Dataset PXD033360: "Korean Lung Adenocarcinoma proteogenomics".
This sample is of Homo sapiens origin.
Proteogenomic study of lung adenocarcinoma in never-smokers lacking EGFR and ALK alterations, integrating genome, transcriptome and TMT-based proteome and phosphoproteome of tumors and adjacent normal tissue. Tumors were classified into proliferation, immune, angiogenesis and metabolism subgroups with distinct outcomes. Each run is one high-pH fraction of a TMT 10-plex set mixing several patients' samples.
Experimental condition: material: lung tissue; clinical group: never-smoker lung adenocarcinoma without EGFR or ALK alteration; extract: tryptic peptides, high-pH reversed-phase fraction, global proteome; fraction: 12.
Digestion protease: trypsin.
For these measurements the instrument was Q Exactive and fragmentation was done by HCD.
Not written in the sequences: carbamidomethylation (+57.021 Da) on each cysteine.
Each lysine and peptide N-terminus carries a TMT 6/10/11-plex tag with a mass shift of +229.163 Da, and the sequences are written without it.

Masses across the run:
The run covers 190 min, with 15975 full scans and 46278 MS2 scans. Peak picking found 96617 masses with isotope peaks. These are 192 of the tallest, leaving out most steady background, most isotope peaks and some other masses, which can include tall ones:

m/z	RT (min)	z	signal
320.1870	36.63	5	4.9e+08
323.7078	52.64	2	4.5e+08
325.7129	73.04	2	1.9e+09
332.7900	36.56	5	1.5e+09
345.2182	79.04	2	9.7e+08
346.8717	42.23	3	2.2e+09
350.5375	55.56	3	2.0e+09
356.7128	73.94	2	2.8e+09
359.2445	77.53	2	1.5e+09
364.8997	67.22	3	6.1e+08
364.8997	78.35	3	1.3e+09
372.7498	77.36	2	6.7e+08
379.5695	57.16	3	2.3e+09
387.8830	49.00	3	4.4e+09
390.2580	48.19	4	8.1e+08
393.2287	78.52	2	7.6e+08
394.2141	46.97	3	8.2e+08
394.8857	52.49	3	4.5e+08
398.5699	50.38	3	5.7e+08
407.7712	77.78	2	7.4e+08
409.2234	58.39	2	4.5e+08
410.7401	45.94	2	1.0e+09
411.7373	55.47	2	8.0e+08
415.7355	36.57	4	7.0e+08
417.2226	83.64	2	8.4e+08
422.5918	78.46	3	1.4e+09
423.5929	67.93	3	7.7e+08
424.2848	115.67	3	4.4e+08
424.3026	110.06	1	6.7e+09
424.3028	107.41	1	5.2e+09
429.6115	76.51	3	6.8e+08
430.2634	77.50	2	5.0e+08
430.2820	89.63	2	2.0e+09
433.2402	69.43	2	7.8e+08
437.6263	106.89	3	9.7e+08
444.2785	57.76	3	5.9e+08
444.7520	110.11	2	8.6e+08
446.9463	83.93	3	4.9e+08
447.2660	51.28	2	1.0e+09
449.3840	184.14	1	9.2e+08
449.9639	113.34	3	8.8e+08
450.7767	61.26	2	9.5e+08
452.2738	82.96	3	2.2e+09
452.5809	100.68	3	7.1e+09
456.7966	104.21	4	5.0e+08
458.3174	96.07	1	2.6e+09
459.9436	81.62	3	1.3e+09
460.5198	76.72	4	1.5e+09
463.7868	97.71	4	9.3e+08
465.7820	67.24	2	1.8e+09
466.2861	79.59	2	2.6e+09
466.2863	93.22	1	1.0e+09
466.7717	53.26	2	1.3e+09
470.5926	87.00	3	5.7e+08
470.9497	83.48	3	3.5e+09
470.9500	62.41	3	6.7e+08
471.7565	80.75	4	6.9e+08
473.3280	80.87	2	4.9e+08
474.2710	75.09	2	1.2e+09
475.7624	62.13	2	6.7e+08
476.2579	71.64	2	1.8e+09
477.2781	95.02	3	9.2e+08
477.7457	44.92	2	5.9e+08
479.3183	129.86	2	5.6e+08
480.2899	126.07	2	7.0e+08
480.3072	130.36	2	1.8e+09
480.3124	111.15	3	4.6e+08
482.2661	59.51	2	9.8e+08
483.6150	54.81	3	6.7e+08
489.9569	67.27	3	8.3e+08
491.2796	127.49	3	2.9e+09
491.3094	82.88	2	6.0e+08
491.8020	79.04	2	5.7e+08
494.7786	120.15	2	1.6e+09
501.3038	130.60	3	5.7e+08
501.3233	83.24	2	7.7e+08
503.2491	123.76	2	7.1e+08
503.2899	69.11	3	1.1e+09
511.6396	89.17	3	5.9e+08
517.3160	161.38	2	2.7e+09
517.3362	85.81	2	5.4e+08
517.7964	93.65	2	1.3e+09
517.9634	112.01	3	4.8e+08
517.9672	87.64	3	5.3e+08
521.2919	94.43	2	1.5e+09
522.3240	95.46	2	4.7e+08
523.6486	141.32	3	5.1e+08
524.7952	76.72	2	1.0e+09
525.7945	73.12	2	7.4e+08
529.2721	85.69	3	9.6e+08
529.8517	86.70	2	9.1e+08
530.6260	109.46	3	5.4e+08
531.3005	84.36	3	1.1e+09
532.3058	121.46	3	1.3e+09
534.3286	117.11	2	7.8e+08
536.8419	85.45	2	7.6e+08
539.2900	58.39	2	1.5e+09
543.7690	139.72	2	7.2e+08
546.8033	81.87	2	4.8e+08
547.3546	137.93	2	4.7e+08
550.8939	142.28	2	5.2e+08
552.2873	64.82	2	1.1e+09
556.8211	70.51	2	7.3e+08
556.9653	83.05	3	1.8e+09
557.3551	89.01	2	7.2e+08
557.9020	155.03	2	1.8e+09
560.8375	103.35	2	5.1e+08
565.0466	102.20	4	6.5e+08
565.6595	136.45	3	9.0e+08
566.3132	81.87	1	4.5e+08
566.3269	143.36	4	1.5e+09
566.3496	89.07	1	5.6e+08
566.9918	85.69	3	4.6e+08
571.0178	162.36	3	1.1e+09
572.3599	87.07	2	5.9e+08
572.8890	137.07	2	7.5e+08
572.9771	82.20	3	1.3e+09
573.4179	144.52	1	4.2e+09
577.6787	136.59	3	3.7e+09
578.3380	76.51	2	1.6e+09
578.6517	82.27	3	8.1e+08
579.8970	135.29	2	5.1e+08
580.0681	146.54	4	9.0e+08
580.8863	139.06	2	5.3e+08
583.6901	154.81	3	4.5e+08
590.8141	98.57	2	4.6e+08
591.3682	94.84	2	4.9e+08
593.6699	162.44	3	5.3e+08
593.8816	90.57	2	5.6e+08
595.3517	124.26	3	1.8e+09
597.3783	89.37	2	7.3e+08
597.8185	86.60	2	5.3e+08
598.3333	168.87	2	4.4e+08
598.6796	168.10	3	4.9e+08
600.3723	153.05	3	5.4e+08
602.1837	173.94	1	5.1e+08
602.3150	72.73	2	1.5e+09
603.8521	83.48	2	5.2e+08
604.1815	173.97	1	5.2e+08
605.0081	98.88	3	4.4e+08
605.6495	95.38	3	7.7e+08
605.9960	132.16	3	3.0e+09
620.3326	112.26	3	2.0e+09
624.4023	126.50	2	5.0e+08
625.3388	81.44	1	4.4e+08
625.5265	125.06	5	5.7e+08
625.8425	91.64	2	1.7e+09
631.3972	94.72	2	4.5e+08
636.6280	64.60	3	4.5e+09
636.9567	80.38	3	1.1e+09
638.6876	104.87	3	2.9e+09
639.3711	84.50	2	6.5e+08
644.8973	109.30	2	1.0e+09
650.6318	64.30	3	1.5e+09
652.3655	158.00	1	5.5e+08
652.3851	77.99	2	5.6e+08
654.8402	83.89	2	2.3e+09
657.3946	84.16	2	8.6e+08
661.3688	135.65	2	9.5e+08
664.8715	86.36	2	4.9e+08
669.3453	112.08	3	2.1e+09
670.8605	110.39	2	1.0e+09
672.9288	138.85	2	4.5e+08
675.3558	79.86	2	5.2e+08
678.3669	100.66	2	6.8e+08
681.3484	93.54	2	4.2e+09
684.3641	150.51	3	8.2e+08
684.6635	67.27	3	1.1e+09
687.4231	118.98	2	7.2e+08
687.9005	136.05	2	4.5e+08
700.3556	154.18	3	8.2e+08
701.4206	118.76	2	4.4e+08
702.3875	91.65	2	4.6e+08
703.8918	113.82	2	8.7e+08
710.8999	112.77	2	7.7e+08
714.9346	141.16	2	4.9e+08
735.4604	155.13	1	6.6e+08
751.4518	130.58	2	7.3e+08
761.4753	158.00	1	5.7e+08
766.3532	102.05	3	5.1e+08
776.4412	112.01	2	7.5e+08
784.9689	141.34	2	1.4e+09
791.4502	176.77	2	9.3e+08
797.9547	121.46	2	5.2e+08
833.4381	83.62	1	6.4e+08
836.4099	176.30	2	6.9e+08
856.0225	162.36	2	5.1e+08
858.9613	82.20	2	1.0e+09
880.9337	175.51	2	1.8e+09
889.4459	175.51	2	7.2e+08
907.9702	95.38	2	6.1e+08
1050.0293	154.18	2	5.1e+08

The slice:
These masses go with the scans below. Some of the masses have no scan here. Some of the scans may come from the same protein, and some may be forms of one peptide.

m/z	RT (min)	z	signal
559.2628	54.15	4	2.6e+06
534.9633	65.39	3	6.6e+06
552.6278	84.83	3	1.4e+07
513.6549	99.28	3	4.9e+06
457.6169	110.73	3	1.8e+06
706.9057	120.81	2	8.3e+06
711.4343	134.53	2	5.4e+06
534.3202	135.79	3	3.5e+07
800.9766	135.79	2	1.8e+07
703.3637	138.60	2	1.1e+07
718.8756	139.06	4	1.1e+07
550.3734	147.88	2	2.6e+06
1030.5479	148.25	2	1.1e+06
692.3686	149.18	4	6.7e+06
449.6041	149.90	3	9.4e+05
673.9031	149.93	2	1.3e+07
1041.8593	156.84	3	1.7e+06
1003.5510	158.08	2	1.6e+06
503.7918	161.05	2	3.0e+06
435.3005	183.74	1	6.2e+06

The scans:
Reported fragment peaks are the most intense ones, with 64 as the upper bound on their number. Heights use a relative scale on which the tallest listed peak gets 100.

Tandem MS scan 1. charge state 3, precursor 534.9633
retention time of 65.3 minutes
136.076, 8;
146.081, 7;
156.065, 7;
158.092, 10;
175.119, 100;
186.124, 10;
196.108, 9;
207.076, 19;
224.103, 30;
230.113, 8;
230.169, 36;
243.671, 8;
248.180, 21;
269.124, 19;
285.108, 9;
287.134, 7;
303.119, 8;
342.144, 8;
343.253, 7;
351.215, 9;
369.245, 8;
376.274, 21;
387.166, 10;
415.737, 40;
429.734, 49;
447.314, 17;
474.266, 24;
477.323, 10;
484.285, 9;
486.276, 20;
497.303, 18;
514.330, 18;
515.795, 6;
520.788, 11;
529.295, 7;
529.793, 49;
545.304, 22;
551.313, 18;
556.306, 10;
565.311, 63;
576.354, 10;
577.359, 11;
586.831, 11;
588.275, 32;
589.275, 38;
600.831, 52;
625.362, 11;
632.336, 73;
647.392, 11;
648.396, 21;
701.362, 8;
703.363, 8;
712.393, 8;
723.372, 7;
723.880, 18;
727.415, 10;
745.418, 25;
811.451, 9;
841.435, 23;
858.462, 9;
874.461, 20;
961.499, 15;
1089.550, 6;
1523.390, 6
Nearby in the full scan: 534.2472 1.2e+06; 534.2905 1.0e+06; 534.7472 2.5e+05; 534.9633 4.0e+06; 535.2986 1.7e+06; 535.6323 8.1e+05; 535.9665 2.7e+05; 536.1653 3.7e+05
Peak assignments: 158.092: y1-NH3 | 175.119: y1 | 230.113: int SAA | 230.169: tag ion | 287.134: y2-NH3 | 429.734: b5(2+) | 474.266: y4 | 486.276: b6(2+) | 497.303: b2-NH3 | 514.330: b2 | 520.788: b7-H2O(2+) | 529.793: b7(2+) | 545.304: y5 | 556.306: b8-H2O(2+) | 565.311: b8(2+) | 600.831: b9(2+) | 625.362: b3-NH3 | 632.336: y6 | 712.393: b4-NH3 | 727.415: y7-H2O | 745.418: y7 | 841.435: b5-NH3 | 858.462: b5 | 874.461: y8 | 961.499: y9 | 1089.550: y10
Possible identities:
1. RQQSEISAAVER: confident, 99%
Protein: Protein PRRC2C (PRRC2C, Q9Y520)

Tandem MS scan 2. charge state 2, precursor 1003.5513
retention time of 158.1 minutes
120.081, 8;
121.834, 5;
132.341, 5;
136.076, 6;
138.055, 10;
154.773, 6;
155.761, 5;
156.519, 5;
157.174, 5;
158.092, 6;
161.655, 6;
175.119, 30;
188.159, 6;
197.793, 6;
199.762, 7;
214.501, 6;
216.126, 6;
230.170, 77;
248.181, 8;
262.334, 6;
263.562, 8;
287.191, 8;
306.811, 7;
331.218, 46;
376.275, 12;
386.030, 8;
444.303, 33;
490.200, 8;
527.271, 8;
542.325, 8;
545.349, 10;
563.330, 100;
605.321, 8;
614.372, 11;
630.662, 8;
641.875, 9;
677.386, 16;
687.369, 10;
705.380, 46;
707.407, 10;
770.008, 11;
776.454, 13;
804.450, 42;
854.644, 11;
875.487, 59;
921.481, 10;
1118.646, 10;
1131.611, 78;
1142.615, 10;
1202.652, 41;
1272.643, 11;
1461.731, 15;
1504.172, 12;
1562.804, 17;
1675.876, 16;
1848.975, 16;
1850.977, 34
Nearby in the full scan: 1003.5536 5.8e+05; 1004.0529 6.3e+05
Peak assignments: 120.081: immonium F | 158.092: y1-NH3 | 175.119: y1 | 230.170: tag ion | 331.218: b1 | 444.303: b2 | 545.349: b3 | 563.330: y4 | 677.386: a4 | 687.369: b4-H2O | 705.380: b4 | 776.454: a5 | 804.450: b5 | 875.487: b6 | 921.481: y8 | 1131.611: y10 | 1202.652: y11 | 1562.804: y14 | 1675.876: y15
Possible identities:
1. TLTCVAPLSGVDFQLR: confident, 99%
Protein: Alpha-1B-glycoprotein (A1BG, P04217)

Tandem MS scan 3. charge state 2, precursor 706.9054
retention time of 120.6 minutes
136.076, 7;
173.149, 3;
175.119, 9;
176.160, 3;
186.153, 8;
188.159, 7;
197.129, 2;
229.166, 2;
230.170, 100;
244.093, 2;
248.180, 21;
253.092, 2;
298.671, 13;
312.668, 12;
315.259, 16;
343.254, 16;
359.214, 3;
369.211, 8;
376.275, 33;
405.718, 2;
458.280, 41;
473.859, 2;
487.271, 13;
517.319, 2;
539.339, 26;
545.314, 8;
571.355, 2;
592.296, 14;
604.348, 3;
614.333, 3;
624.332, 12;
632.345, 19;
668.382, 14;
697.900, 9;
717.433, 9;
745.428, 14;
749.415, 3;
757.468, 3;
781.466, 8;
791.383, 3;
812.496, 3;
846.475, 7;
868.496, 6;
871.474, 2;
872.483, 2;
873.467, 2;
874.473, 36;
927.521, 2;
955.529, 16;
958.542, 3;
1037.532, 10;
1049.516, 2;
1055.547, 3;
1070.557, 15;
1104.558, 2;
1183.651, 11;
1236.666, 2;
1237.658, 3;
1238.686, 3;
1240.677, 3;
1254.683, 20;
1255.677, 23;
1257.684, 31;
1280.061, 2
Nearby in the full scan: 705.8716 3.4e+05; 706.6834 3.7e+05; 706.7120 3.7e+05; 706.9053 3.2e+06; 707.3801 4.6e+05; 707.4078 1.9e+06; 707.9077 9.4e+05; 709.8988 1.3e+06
Peak assignments: 136.076: immonium Y | 230.170: tag ion | 315.259: a1 | 343.254: b1 | 376.275: y1 | 458.280: b2 | 517.319: a3 | 539.339: y2 | 545.314: b3 | 604.348: a4 | 614.333: b4-H2O | 632.345: b4 | 668.382: y3 | 697.900: prec-H2O(2+) | 717.433: a5 | 745.428: b5 | 781.466: y4 | 846.475: a6 | 868.496: y5 | 874.473: b6 | 955.529: y6 | 1037.532: b7 | 1070.557: y7
Possible identities:
1. LDSSLEYK: confident, 99%
Protein: T-complex protein 1 subunit gamma (CCT3, P49368)

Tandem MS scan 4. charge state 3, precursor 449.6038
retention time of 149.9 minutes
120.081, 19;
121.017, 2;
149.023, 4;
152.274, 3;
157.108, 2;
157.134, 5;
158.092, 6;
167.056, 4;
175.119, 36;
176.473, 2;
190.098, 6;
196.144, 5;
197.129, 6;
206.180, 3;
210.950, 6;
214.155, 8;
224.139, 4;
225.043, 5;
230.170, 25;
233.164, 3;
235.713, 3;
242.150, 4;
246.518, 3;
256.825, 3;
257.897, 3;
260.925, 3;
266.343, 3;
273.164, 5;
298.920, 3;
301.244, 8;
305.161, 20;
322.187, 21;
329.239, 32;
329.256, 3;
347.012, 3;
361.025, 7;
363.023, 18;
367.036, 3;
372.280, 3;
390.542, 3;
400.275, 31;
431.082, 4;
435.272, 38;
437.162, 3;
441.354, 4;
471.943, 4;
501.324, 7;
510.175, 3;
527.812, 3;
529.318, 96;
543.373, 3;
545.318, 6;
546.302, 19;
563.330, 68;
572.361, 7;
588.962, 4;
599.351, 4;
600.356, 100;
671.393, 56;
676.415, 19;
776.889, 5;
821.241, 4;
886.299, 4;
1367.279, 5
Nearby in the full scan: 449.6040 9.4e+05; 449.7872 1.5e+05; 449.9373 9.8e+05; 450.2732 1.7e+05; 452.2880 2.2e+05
Peak assignments: 120.081: immonium F | 157.108: y1-H2O | 158.092: y1-NH3 | 175.119: y1 | 214.155: int IQ-CO | 230.170: tag ion | 242.150: int IQ | 301.244: a1 | 305.161: y2-NH3 | 322.187: y2 | 329.239: b1 | 372.280: a2 | 400.275: b2 | 435.272: y3 | 501.324: a3 | 529.318: b3 | 545.318: y4-H2O | 546.302: y4-NH3 | 563.330: y4 | 572.361: a4 | 600.356: b4 | 671.393: b5 | 676.415: y5
Possible identities:
1. VAEAAIQIFR: confident, 99%
Protein: Sister chromatid cohesion protein PDS5 homolog A (PDS5A, Q29RF7)

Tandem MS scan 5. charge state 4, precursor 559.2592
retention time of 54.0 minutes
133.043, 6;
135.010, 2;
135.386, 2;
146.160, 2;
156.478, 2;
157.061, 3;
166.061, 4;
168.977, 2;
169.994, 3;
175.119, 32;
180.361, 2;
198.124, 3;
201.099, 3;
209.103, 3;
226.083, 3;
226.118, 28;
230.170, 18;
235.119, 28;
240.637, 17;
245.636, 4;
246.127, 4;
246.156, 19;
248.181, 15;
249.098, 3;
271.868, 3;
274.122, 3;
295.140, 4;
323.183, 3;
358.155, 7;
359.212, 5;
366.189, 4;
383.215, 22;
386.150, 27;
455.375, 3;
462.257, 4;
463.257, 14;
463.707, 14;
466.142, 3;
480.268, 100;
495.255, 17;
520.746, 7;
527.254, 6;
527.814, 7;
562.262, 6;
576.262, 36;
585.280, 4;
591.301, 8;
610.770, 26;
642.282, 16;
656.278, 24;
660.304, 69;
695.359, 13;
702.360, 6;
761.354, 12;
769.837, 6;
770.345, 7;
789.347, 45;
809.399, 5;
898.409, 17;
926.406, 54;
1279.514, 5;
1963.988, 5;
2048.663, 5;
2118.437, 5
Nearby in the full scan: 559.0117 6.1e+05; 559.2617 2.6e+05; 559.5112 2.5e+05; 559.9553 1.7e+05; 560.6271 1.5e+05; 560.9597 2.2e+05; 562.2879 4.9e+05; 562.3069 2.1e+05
Peak assignments: 133.043: immonium C(cam) | 175.119: y1 | 198.124: int PQ-CO | 209.103: int HA | 226.118: int PQ | 230.170: tag ion | 235.119: int HP | 240.637: y4(2+) | 246.127: int CL-CO | 246.156: y2 | 274.122: int CL | 359.212: b1 | 366.189: y3-NH3 | 383.215: y3 | 386.150: int PQC | 462.257: y4-H2O | 463.707: b6(2+) | 480.268: y4 | 576.262: b8(2+) | 591.301: y5-NH3 | 656.278: b9(2+) | 660.304: b4 | 695.359: y6 | 761.354: a5 | 769.837: b11(2+) | 770.345: b11(2+)+i | 789.347: b5 | 809.399: y7 | 898.409: a6 | 926.406: b6
Possible identities:
1. EGEDEHPQCLNSQPHAR selected as M+1: probable, 85%
2. other: unlikely, 15%
Protein: Leukocyte immunoglobulin-like receptor subfamily B member 1 (LILRB1, Q8NHL6) (or a close relative)

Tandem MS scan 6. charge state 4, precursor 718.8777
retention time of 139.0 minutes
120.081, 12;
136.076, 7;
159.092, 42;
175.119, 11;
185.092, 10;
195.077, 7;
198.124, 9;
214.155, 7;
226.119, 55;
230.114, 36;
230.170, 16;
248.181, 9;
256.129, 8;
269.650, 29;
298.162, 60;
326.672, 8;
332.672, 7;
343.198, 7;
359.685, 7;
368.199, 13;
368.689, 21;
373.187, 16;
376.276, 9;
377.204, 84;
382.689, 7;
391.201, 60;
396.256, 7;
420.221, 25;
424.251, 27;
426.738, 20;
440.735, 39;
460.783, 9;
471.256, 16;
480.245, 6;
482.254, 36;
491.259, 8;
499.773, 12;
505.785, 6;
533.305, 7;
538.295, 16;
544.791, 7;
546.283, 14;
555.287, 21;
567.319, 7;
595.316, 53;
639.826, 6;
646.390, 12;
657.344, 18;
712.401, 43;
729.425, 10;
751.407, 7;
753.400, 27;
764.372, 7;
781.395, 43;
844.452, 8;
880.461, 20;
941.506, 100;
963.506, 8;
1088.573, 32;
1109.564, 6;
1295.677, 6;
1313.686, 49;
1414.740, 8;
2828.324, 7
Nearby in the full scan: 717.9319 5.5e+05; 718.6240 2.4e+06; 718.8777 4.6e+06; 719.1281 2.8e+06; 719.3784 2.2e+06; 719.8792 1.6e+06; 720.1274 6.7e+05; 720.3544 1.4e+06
Peak assignments: 120.081: immonium F | 159.092: immonium W | 175.119: y1 | 198.124: int PQ-CO | 226.119: int PQ | 230.114: int TQ | 230.170: tag ion | 269.650: b3(2+) | 298.162: b4(2+) | 343.198: int TQI | 373.187: int PQF | 382.689: b5-NH3(2+) | 391.201: b5(2+) | 396.256: a2 | 420.221: y4 | 424.251: b2 | 440.735: b6(2+) | 482.254: b7-H2O(2+) | 491.259: b7(2+) | 533.305: y5 | 538.295: b3 | 546.283: b8-H2O(2+) | 555.287: b8(2+) | 567.319: a4 | 595.316: b4 | 646.390: y6 | 729.425: y7-CH4SO | 753.400: a5 | 764.372: b5-NH3 | 781.395: b5 | 844.452: y8-CH4SO | 880.461: b6 | 941.506: y9-CH4SO | 963.506: b7-H2O | 1088.573: y10-CH4SO | 1109.564: b8 | 1313.686: y12-CH4SO | 1414.740: y13-CH4SO
Possible identities:
1. GHNGWVTQIATTPQFPDM(ox)ILSASR: likely, 75%
2. GHNGWVTQIATTP(ox)QFPDMILSASR: unlikely, 5%
3. GHNGWVTQIATTPQFP(ox)DMILSASR: unlikely, 5%
Protein: Small ribosomal subunit protein RACK1 (RACK1, P63244)

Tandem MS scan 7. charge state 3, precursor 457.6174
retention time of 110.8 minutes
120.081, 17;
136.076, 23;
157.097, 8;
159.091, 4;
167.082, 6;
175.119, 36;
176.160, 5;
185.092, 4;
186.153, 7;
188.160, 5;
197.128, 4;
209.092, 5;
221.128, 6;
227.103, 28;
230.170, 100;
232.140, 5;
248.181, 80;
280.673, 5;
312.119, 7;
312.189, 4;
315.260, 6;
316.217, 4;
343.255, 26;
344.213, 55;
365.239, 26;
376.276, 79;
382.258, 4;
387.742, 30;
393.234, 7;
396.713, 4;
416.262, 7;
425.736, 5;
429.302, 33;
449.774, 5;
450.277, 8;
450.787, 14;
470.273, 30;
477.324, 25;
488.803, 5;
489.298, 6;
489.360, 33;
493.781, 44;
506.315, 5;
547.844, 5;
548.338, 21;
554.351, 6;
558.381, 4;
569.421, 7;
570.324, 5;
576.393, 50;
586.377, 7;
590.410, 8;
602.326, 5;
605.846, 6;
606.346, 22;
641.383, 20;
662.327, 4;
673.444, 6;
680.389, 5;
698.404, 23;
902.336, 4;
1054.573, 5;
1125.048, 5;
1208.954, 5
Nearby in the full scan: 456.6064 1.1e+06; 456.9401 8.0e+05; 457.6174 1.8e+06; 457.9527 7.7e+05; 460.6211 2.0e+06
Peak assignments: 230.170: tag ion | 316.217: a1 | 344.213: b1 | 376.276: y1 | 429.302: a2 | 489.360: y2 | 554.351: b3 | 558.381: y3-H2O | 576.393: y3 | 641.383: b4 | 673.444: y4 | 680.389: b5-H2O | 698.404: b5
Possible identities:
1. NLPSGPSLK: confident, 99%
Protein: DNA-directed RNA polymerase I subunit RPA2 (POLR1B, Q9H9Y6)

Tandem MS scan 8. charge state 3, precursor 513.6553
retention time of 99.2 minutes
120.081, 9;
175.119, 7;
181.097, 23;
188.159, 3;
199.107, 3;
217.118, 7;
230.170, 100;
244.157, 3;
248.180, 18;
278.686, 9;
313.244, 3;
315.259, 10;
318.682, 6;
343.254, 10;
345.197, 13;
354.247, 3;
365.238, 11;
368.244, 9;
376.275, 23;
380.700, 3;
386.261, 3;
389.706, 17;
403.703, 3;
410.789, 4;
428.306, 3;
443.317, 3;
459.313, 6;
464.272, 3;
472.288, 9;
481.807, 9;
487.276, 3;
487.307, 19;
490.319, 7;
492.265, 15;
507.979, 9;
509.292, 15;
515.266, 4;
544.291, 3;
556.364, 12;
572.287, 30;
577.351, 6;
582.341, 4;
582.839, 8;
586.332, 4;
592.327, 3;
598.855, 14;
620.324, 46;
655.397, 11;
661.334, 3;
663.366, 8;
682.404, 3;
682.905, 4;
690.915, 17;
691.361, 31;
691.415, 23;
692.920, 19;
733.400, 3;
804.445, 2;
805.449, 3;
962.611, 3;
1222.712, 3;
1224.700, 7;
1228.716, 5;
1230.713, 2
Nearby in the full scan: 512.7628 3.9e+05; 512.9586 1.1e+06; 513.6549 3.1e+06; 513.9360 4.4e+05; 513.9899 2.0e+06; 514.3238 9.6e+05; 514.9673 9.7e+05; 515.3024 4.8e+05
Peak assignments: no ion series assigned
Possible identities: no reliable match

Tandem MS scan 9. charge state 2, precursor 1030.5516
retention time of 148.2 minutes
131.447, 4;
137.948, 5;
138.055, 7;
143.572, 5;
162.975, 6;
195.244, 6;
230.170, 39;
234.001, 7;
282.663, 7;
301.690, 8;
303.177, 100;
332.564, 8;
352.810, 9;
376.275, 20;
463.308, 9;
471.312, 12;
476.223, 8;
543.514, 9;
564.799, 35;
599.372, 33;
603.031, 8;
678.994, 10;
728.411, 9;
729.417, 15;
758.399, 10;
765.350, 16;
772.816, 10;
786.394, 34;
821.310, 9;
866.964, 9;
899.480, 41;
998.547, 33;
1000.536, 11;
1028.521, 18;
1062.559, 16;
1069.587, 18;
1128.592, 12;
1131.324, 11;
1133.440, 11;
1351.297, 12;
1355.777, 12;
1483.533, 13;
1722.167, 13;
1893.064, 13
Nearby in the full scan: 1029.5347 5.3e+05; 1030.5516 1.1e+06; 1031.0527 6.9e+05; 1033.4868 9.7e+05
Peak assignments: 230.170: tag ion | 303.177: y2 | 758.399: a5 | 765.350: y6 | 786.394: b5 | 899.480: b6 | 998.547: b7 | 1062.559: y9 | 1069.587: b8
Possible identities:
1. GQENQLVALIPYSDQR: likely, 80%
2. other: unlikely, 20%
Protein: Transmembrane protein 106B (TMEM106B, Q9NUM4), if the peptide is right

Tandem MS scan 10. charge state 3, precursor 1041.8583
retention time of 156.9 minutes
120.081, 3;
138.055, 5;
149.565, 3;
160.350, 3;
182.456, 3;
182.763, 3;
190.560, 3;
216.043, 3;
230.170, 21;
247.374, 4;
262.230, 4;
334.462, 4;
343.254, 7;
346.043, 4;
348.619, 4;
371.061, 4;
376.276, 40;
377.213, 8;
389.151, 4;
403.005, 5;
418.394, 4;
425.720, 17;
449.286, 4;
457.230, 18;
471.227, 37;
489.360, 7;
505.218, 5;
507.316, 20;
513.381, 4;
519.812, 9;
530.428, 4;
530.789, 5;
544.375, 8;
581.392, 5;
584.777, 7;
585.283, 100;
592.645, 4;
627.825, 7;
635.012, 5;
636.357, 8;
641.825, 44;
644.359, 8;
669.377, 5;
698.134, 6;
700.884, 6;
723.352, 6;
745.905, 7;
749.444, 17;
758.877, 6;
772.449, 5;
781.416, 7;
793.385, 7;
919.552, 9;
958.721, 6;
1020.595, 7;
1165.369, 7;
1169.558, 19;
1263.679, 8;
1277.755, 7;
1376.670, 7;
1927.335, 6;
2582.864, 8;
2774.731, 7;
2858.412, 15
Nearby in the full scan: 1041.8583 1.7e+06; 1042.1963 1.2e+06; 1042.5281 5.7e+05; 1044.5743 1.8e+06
Peak assignments: 230.170: tag ion | 376.276: y1 | 389.151: int CID | 471.227: b7(2+) | 507.316: y2 | 585.283: b9(2+) | 636.357: y3 | 641.825: b10(2+) | 644.359: b5 | 723.352: b11(2+) | 749.444: y4 | 758.877: b12(2+) | 781.416: b6 | 919.552: y6 | 1020.595: y7 | 1169.558: b9 | 1263.679: y9
Possible identities:
1. TAANGHCIDIYACALDQTGLLEMK: confident, 99%
Protein: Protein transport protein Sec23B (SEC23B, Q15437)

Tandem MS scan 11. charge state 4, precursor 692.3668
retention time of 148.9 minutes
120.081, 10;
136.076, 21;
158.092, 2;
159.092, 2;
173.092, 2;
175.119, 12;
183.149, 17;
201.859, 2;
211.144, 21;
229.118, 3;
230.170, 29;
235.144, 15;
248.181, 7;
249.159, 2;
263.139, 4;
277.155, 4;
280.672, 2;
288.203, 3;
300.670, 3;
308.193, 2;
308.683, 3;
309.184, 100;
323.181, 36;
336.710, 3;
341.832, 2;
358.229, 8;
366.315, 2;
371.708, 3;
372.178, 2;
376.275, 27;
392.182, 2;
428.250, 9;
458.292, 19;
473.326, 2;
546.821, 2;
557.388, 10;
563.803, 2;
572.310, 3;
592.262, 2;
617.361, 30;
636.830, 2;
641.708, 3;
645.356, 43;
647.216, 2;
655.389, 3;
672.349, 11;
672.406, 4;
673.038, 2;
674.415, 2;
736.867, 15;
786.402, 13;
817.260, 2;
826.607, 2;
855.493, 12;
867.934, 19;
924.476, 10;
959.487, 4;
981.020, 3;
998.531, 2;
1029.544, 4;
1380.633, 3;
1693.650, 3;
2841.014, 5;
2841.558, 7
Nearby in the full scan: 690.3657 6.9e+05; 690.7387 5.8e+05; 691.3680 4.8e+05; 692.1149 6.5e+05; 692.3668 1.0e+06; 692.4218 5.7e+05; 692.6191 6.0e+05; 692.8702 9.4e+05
Peak assignments: 120.081: immonium F | 136.076: immonium Y | 158.092: y1-NH3 | 175.119: y1 | 230.170: tag ion | 288.203: y2 | 336.710: y5(2+) | 358.229: b1 | 392.182: int YVE | 557.388: y4 | 563.803: y9-NH3(2+) | 572.310: y9(2+) | 636.830: y10(2+) | 645.356: b4-CH4SO | 655.389: y5-NH3 | 672.349: y11(2+) | 672.406: y5 | 736.867: y12(2+) | 786.402: y13(2+) | 855.493: b6-CH4SO | 867.934: y14(2+) | 924.476: y15(2+) | 981.020: y16(2+) | 998.531: y8-NH3 | 1029.544: y17(2+)
Possible identities:
1. QM(ox)GFPLIYVEAEQVEDDRLLR: confident, 99%
Protein: Puromycin-sensitive aminopeptidase (NPEPPS, P55786)

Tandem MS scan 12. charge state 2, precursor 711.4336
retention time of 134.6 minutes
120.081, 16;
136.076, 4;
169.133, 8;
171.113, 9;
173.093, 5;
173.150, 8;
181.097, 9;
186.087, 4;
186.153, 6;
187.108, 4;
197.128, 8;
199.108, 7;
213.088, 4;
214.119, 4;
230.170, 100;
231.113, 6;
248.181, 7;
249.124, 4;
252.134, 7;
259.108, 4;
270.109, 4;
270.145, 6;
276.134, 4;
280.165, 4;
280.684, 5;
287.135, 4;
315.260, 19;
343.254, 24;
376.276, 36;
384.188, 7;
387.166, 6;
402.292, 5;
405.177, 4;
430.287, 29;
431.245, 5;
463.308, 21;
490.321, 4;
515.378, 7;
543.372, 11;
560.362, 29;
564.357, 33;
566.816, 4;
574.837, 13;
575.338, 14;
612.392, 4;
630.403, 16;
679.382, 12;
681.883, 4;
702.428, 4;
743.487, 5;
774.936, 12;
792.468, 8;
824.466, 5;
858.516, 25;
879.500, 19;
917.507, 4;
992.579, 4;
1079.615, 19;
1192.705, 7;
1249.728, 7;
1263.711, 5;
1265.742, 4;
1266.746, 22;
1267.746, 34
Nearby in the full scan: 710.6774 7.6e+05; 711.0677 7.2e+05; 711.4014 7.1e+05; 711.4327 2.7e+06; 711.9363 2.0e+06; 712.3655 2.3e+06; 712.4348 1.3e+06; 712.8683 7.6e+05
Peak assignments: 230.170: tag ion | 315.260: a1 | 343.254: b1 | 376.276: y1 | 402.292: a2 | 430.287: b2 | 431.245: y6-H2O(2+) | 463.308: y2 | 515.378: a3 | 543.372: b3 | 612.392: b4-H2O | 630.403: b4 | 679.382: y4 | 702.428: prec-H2O(2+) | 743.487: b5 | 792.468: y5 | 879.500: y6 | 992.579: y7 | 1079.615: y8
Possible identities:
1. LSLSLESSK: confident, 99%
Protein: Homeobox protein cut-like 2 (CUX2, O14529)

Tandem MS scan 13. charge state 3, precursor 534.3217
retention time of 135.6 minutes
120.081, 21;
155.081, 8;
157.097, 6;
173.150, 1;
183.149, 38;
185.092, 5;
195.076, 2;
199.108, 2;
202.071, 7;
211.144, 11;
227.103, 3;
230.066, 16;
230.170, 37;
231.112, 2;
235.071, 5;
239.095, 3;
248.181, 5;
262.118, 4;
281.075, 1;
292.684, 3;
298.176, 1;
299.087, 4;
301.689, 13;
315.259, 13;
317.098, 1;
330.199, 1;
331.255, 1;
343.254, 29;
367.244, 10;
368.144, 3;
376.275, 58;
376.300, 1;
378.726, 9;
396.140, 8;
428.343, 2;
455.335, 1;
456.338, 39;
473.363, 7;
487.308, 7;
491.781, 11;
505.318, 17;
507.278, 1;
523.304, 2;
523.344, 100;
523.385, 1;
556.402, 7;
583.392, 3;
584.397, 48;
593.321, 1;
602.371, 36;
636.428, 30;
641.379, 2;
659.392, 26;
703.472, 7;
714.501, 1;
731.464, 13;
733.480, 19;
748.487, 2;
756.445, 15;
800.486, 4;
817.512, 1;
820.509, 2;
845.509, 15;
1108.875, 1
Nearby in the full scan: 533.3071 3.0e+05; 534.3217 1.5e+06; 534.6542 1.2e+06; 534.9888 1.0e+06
Peak assignments: 120.081: immonium F | 155.081: int PG | 199.108: int PE-CO | 227.103: int PE | 230.170: tag ion | 262.118: int FN | 292.684: y3-H2O(2+) | 301.689: y3(2+) | 315.259: a1 | 330.199: y4(2+) | 343.254: b1 | 376.275: y1 | 378.726: y5(2+) | 428.343: a2 | 456.338: b2 | 487.308: y2-H2O | 505.318: y2 | 556.402: a3 | 584.397: b3 | 602.371: y3 | 641.379: y4-H2O | 659.392: y4 | 703.472: a4 | 731.464: b4 | 756.445: y5 | 817.512: a5 | 845.509: b5
Possible identities:
1. IIQFNPGPEK: confident, 99%
Protein: Glucosamine-6-phosphate deaminase 1 (GNPDA1, P46926)

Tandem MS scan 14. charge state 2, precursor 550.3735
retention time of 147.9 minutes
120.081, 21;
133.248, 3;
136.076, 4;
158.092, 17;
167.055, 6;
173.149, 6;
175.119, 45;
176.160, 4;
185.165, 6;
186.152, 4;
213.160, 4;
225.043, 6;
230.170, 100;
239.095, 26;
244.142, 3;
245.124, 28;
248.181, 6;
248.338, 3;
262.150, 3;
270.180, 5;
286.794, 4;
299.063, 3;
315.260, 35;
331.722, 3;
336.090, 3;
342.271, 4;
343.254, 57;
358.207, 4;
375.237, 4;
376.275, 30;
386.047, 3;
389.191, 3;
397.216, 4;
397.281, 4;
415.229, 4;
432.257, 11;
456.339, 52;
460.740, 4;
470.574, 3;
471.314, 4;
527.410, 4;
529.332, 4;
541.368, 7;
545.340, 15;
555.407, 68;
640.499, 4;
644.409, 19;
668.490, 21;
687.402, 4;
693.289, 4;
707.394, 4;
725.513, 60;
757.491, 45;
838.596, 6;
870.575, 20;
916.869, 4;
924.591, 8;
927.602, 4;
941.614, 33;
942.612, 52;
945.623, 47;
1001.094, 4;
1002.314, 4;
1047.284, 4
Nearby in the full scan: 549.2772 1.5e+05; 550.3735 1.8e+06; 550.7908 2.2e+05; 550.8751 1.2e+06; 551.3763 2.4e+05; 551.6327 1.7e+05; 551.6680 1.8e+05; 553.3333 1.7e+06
Peak assignments: 158.092: y1-NH3 | 175.119: y1 | 185.165: int LV-CO | 213.160: int LV | 230.170: tag ion | 244.142: y2-H2O | 245.124: y2-NH3 | 262.150: y2 | 270.180: int VIG | 315.260: a1 | 343.254: b1 | 358.207: y3-NH3 | 375.237: y3 | 415.229: y4-NH3 | 432.257: y4 | 456.339: b2 | 527.410: a3 | 541.368: prec-H2O(2+) | 545.340: y5 | 555.407: b3 | 640.499: a4 | 644.409: y6 | 668.490: b4 | 725.513: b5 | 757.491: y7 | 838.596: b6
Possible identities:
1. ILVIGLSR: confident, 99%
Protein: Integrator complex subunit 1 (INTS1, Q8N201)

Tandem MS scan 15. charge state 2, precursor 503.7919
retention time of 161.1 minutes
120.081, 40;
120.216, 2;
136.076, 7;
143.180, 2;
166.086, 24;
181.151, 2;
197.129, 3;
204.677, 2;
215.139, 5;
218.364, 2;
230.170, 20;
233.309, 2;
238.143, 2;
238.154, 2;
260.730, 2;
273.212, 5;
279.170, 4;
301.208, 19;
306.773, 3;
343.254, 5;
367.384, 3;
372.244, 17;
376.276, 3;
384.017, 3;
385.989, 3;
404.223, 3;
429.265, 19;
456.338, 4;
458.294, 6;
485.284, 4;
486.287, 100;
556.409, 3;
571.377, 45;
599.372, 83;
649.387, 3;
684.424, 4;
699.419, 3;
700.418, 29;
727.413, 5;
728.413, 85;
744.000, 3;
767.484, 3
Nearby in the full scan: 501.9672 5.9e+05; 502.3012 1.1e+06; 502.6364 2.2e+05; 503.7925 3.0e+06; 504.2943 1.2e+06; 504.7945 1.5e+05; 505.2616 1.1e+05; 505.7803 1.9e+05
Peak assignments: 120.081: immonium F | 166.086: y1 | 230.170: tag ion | 273.212: a1 | 279.170: y2 | 301.208: b1 | 372.244: b2 | 429.265: b3 | 458.294: a4 | 486.287: b4 | 571.377: a5 | 599.372: b5 | 700.418: a6 | 728.413: b6
Possible identities:
1. AAGGIELF: confident, 99%
Protein: Glucosamine-6-phosphate deaminase 1 (GNPDA1, P46926)

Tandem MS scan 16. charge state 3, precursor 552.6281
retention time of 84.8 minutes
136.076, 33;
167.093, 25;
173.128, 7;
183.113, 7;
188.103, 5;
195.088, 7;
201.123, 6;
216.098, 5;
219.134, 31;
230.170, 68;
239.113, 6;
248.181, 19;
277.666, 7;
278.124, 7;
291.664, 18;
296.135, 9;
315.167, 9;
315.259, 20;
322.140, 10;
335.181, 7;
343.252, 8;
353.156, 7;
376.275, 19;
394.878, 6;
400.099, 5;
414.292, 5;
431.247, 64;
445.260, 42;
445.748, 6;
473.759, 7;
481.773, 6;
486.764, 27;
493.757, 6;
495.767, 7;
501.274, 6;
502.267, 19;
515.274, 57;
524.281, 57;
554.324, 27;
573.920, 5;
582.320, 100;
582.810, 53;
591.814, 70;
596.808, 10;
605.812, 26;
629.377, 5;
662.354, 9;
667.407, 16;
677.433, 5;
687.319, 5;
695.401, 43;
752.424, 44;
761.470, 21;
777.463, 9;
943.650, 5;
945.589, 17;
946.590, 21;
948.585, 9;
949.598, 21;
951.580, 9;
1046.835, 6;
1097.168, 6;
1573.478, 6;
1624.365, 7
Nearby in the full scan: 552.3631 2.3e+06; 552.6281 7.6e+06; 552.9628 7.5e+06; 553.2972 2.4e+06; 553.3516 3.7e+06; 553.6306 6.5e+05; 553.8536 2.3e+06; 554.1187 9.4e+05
Peak assignments: 136.076: immonium Y | 167.093: int GH-CO | 188.103: int NT-CO | 195.088: int GH | 201.123: y2-H2O | 216.098: int NT | 219.134: y2 | 230.170: tag ion | 239.113: int HT | 278.124: int GHT-H2O | 291.664: b3(2+) | 296.135: int GHT | 315.167: y3-H2O | 322.140: int TGY | 353.156: int GHTG | 445.260: b2 | 486.764: b7-H2O(2+) | 495.767: b7(2+) | 515.274: b8-H2O(2+) | 524.281: b8(2+) | 554.324: a3 | 582.320: b3 | 596.808: b9-H2O(2+) | 605.812: b9(2+) | 662.354: b10(2+) | 667.407: a4 | 695.401: b4 | 752.424: b5
Possible identities:
1. TNHIGHTGYLNTV: confident, 99%
Protein: Small ribosomal subunit protein RACK1 (RACK1, P63244)

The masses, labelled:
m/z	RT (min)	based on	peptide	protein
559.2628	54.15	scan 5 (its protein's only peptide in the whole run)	EGEDEHPQCLNSQPHAR selected as M+1	LILRB1 (or a close relative) (rests on one peptide)
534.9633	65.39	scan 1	RQQSEISAAVER	PRRC2C
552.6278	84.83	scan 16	TNHIGHTGYLNTV	RACK1
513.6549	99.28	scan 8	unknown	-
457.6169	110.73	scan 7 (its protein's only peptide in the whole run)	NLPSGPSLK	POLR1B (rests on one peptide)
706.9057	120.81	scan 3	LDSSLEYK	CCT3
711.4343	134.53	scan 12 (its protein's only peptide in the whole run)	LSLSLESSK	CUX2 (rests on one peptide)
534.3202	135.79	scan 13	IIQFNPGPEK	GNPDA1
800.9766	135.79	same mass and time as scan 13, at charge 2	IIQFNPGPEK	GNPDA1
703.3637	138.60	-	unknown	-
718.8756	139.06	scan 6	GHNGWVTQIATTPQFPDM(ox)ILSASR (site uncertain)	RACK1
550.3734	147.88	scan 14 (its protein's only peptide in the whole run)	ILVIGLSR	INTS1 (rests on one peptide)
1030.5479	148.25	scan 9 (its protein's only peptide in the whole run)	GQENQLVALIPYSDQR (uncertain)	TMEM106B, if the peptide is right (rests on one peptide)
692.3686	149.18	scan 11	QM(ox)GFPLIYVEAEQVEDDRLLR	NPEPPS
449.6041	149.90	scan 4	VAEAAIQIFR	PDS5A
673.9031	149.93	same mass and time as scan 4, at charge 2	VAEAAIQIFR	PDS5A
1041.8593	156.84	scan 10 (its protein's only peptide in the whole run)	TAANGHCIDIYACALDQTGLLEMK	SEC23B (rests on one peptide)
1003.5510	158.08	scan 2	TLTCVAPLSGVDFQLR	A1BG
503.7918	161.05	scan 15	AAGGIELF	GNPDA1
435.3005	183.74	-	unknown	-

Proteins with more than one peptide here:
- Scans 6 and 16: 2 peptides of Small ribosomal subunit protein RACK1 (RACK1, P63244). These scans cover residues 13-36 and 186-198 of its 317 residues.
- Scans 13 and 15: 2 peptides of Glucosamine-6-phosphate deaminase 1 (GNPDA1, P46926). These scans cover residues 24-33 and 127-134 of its 289 residues.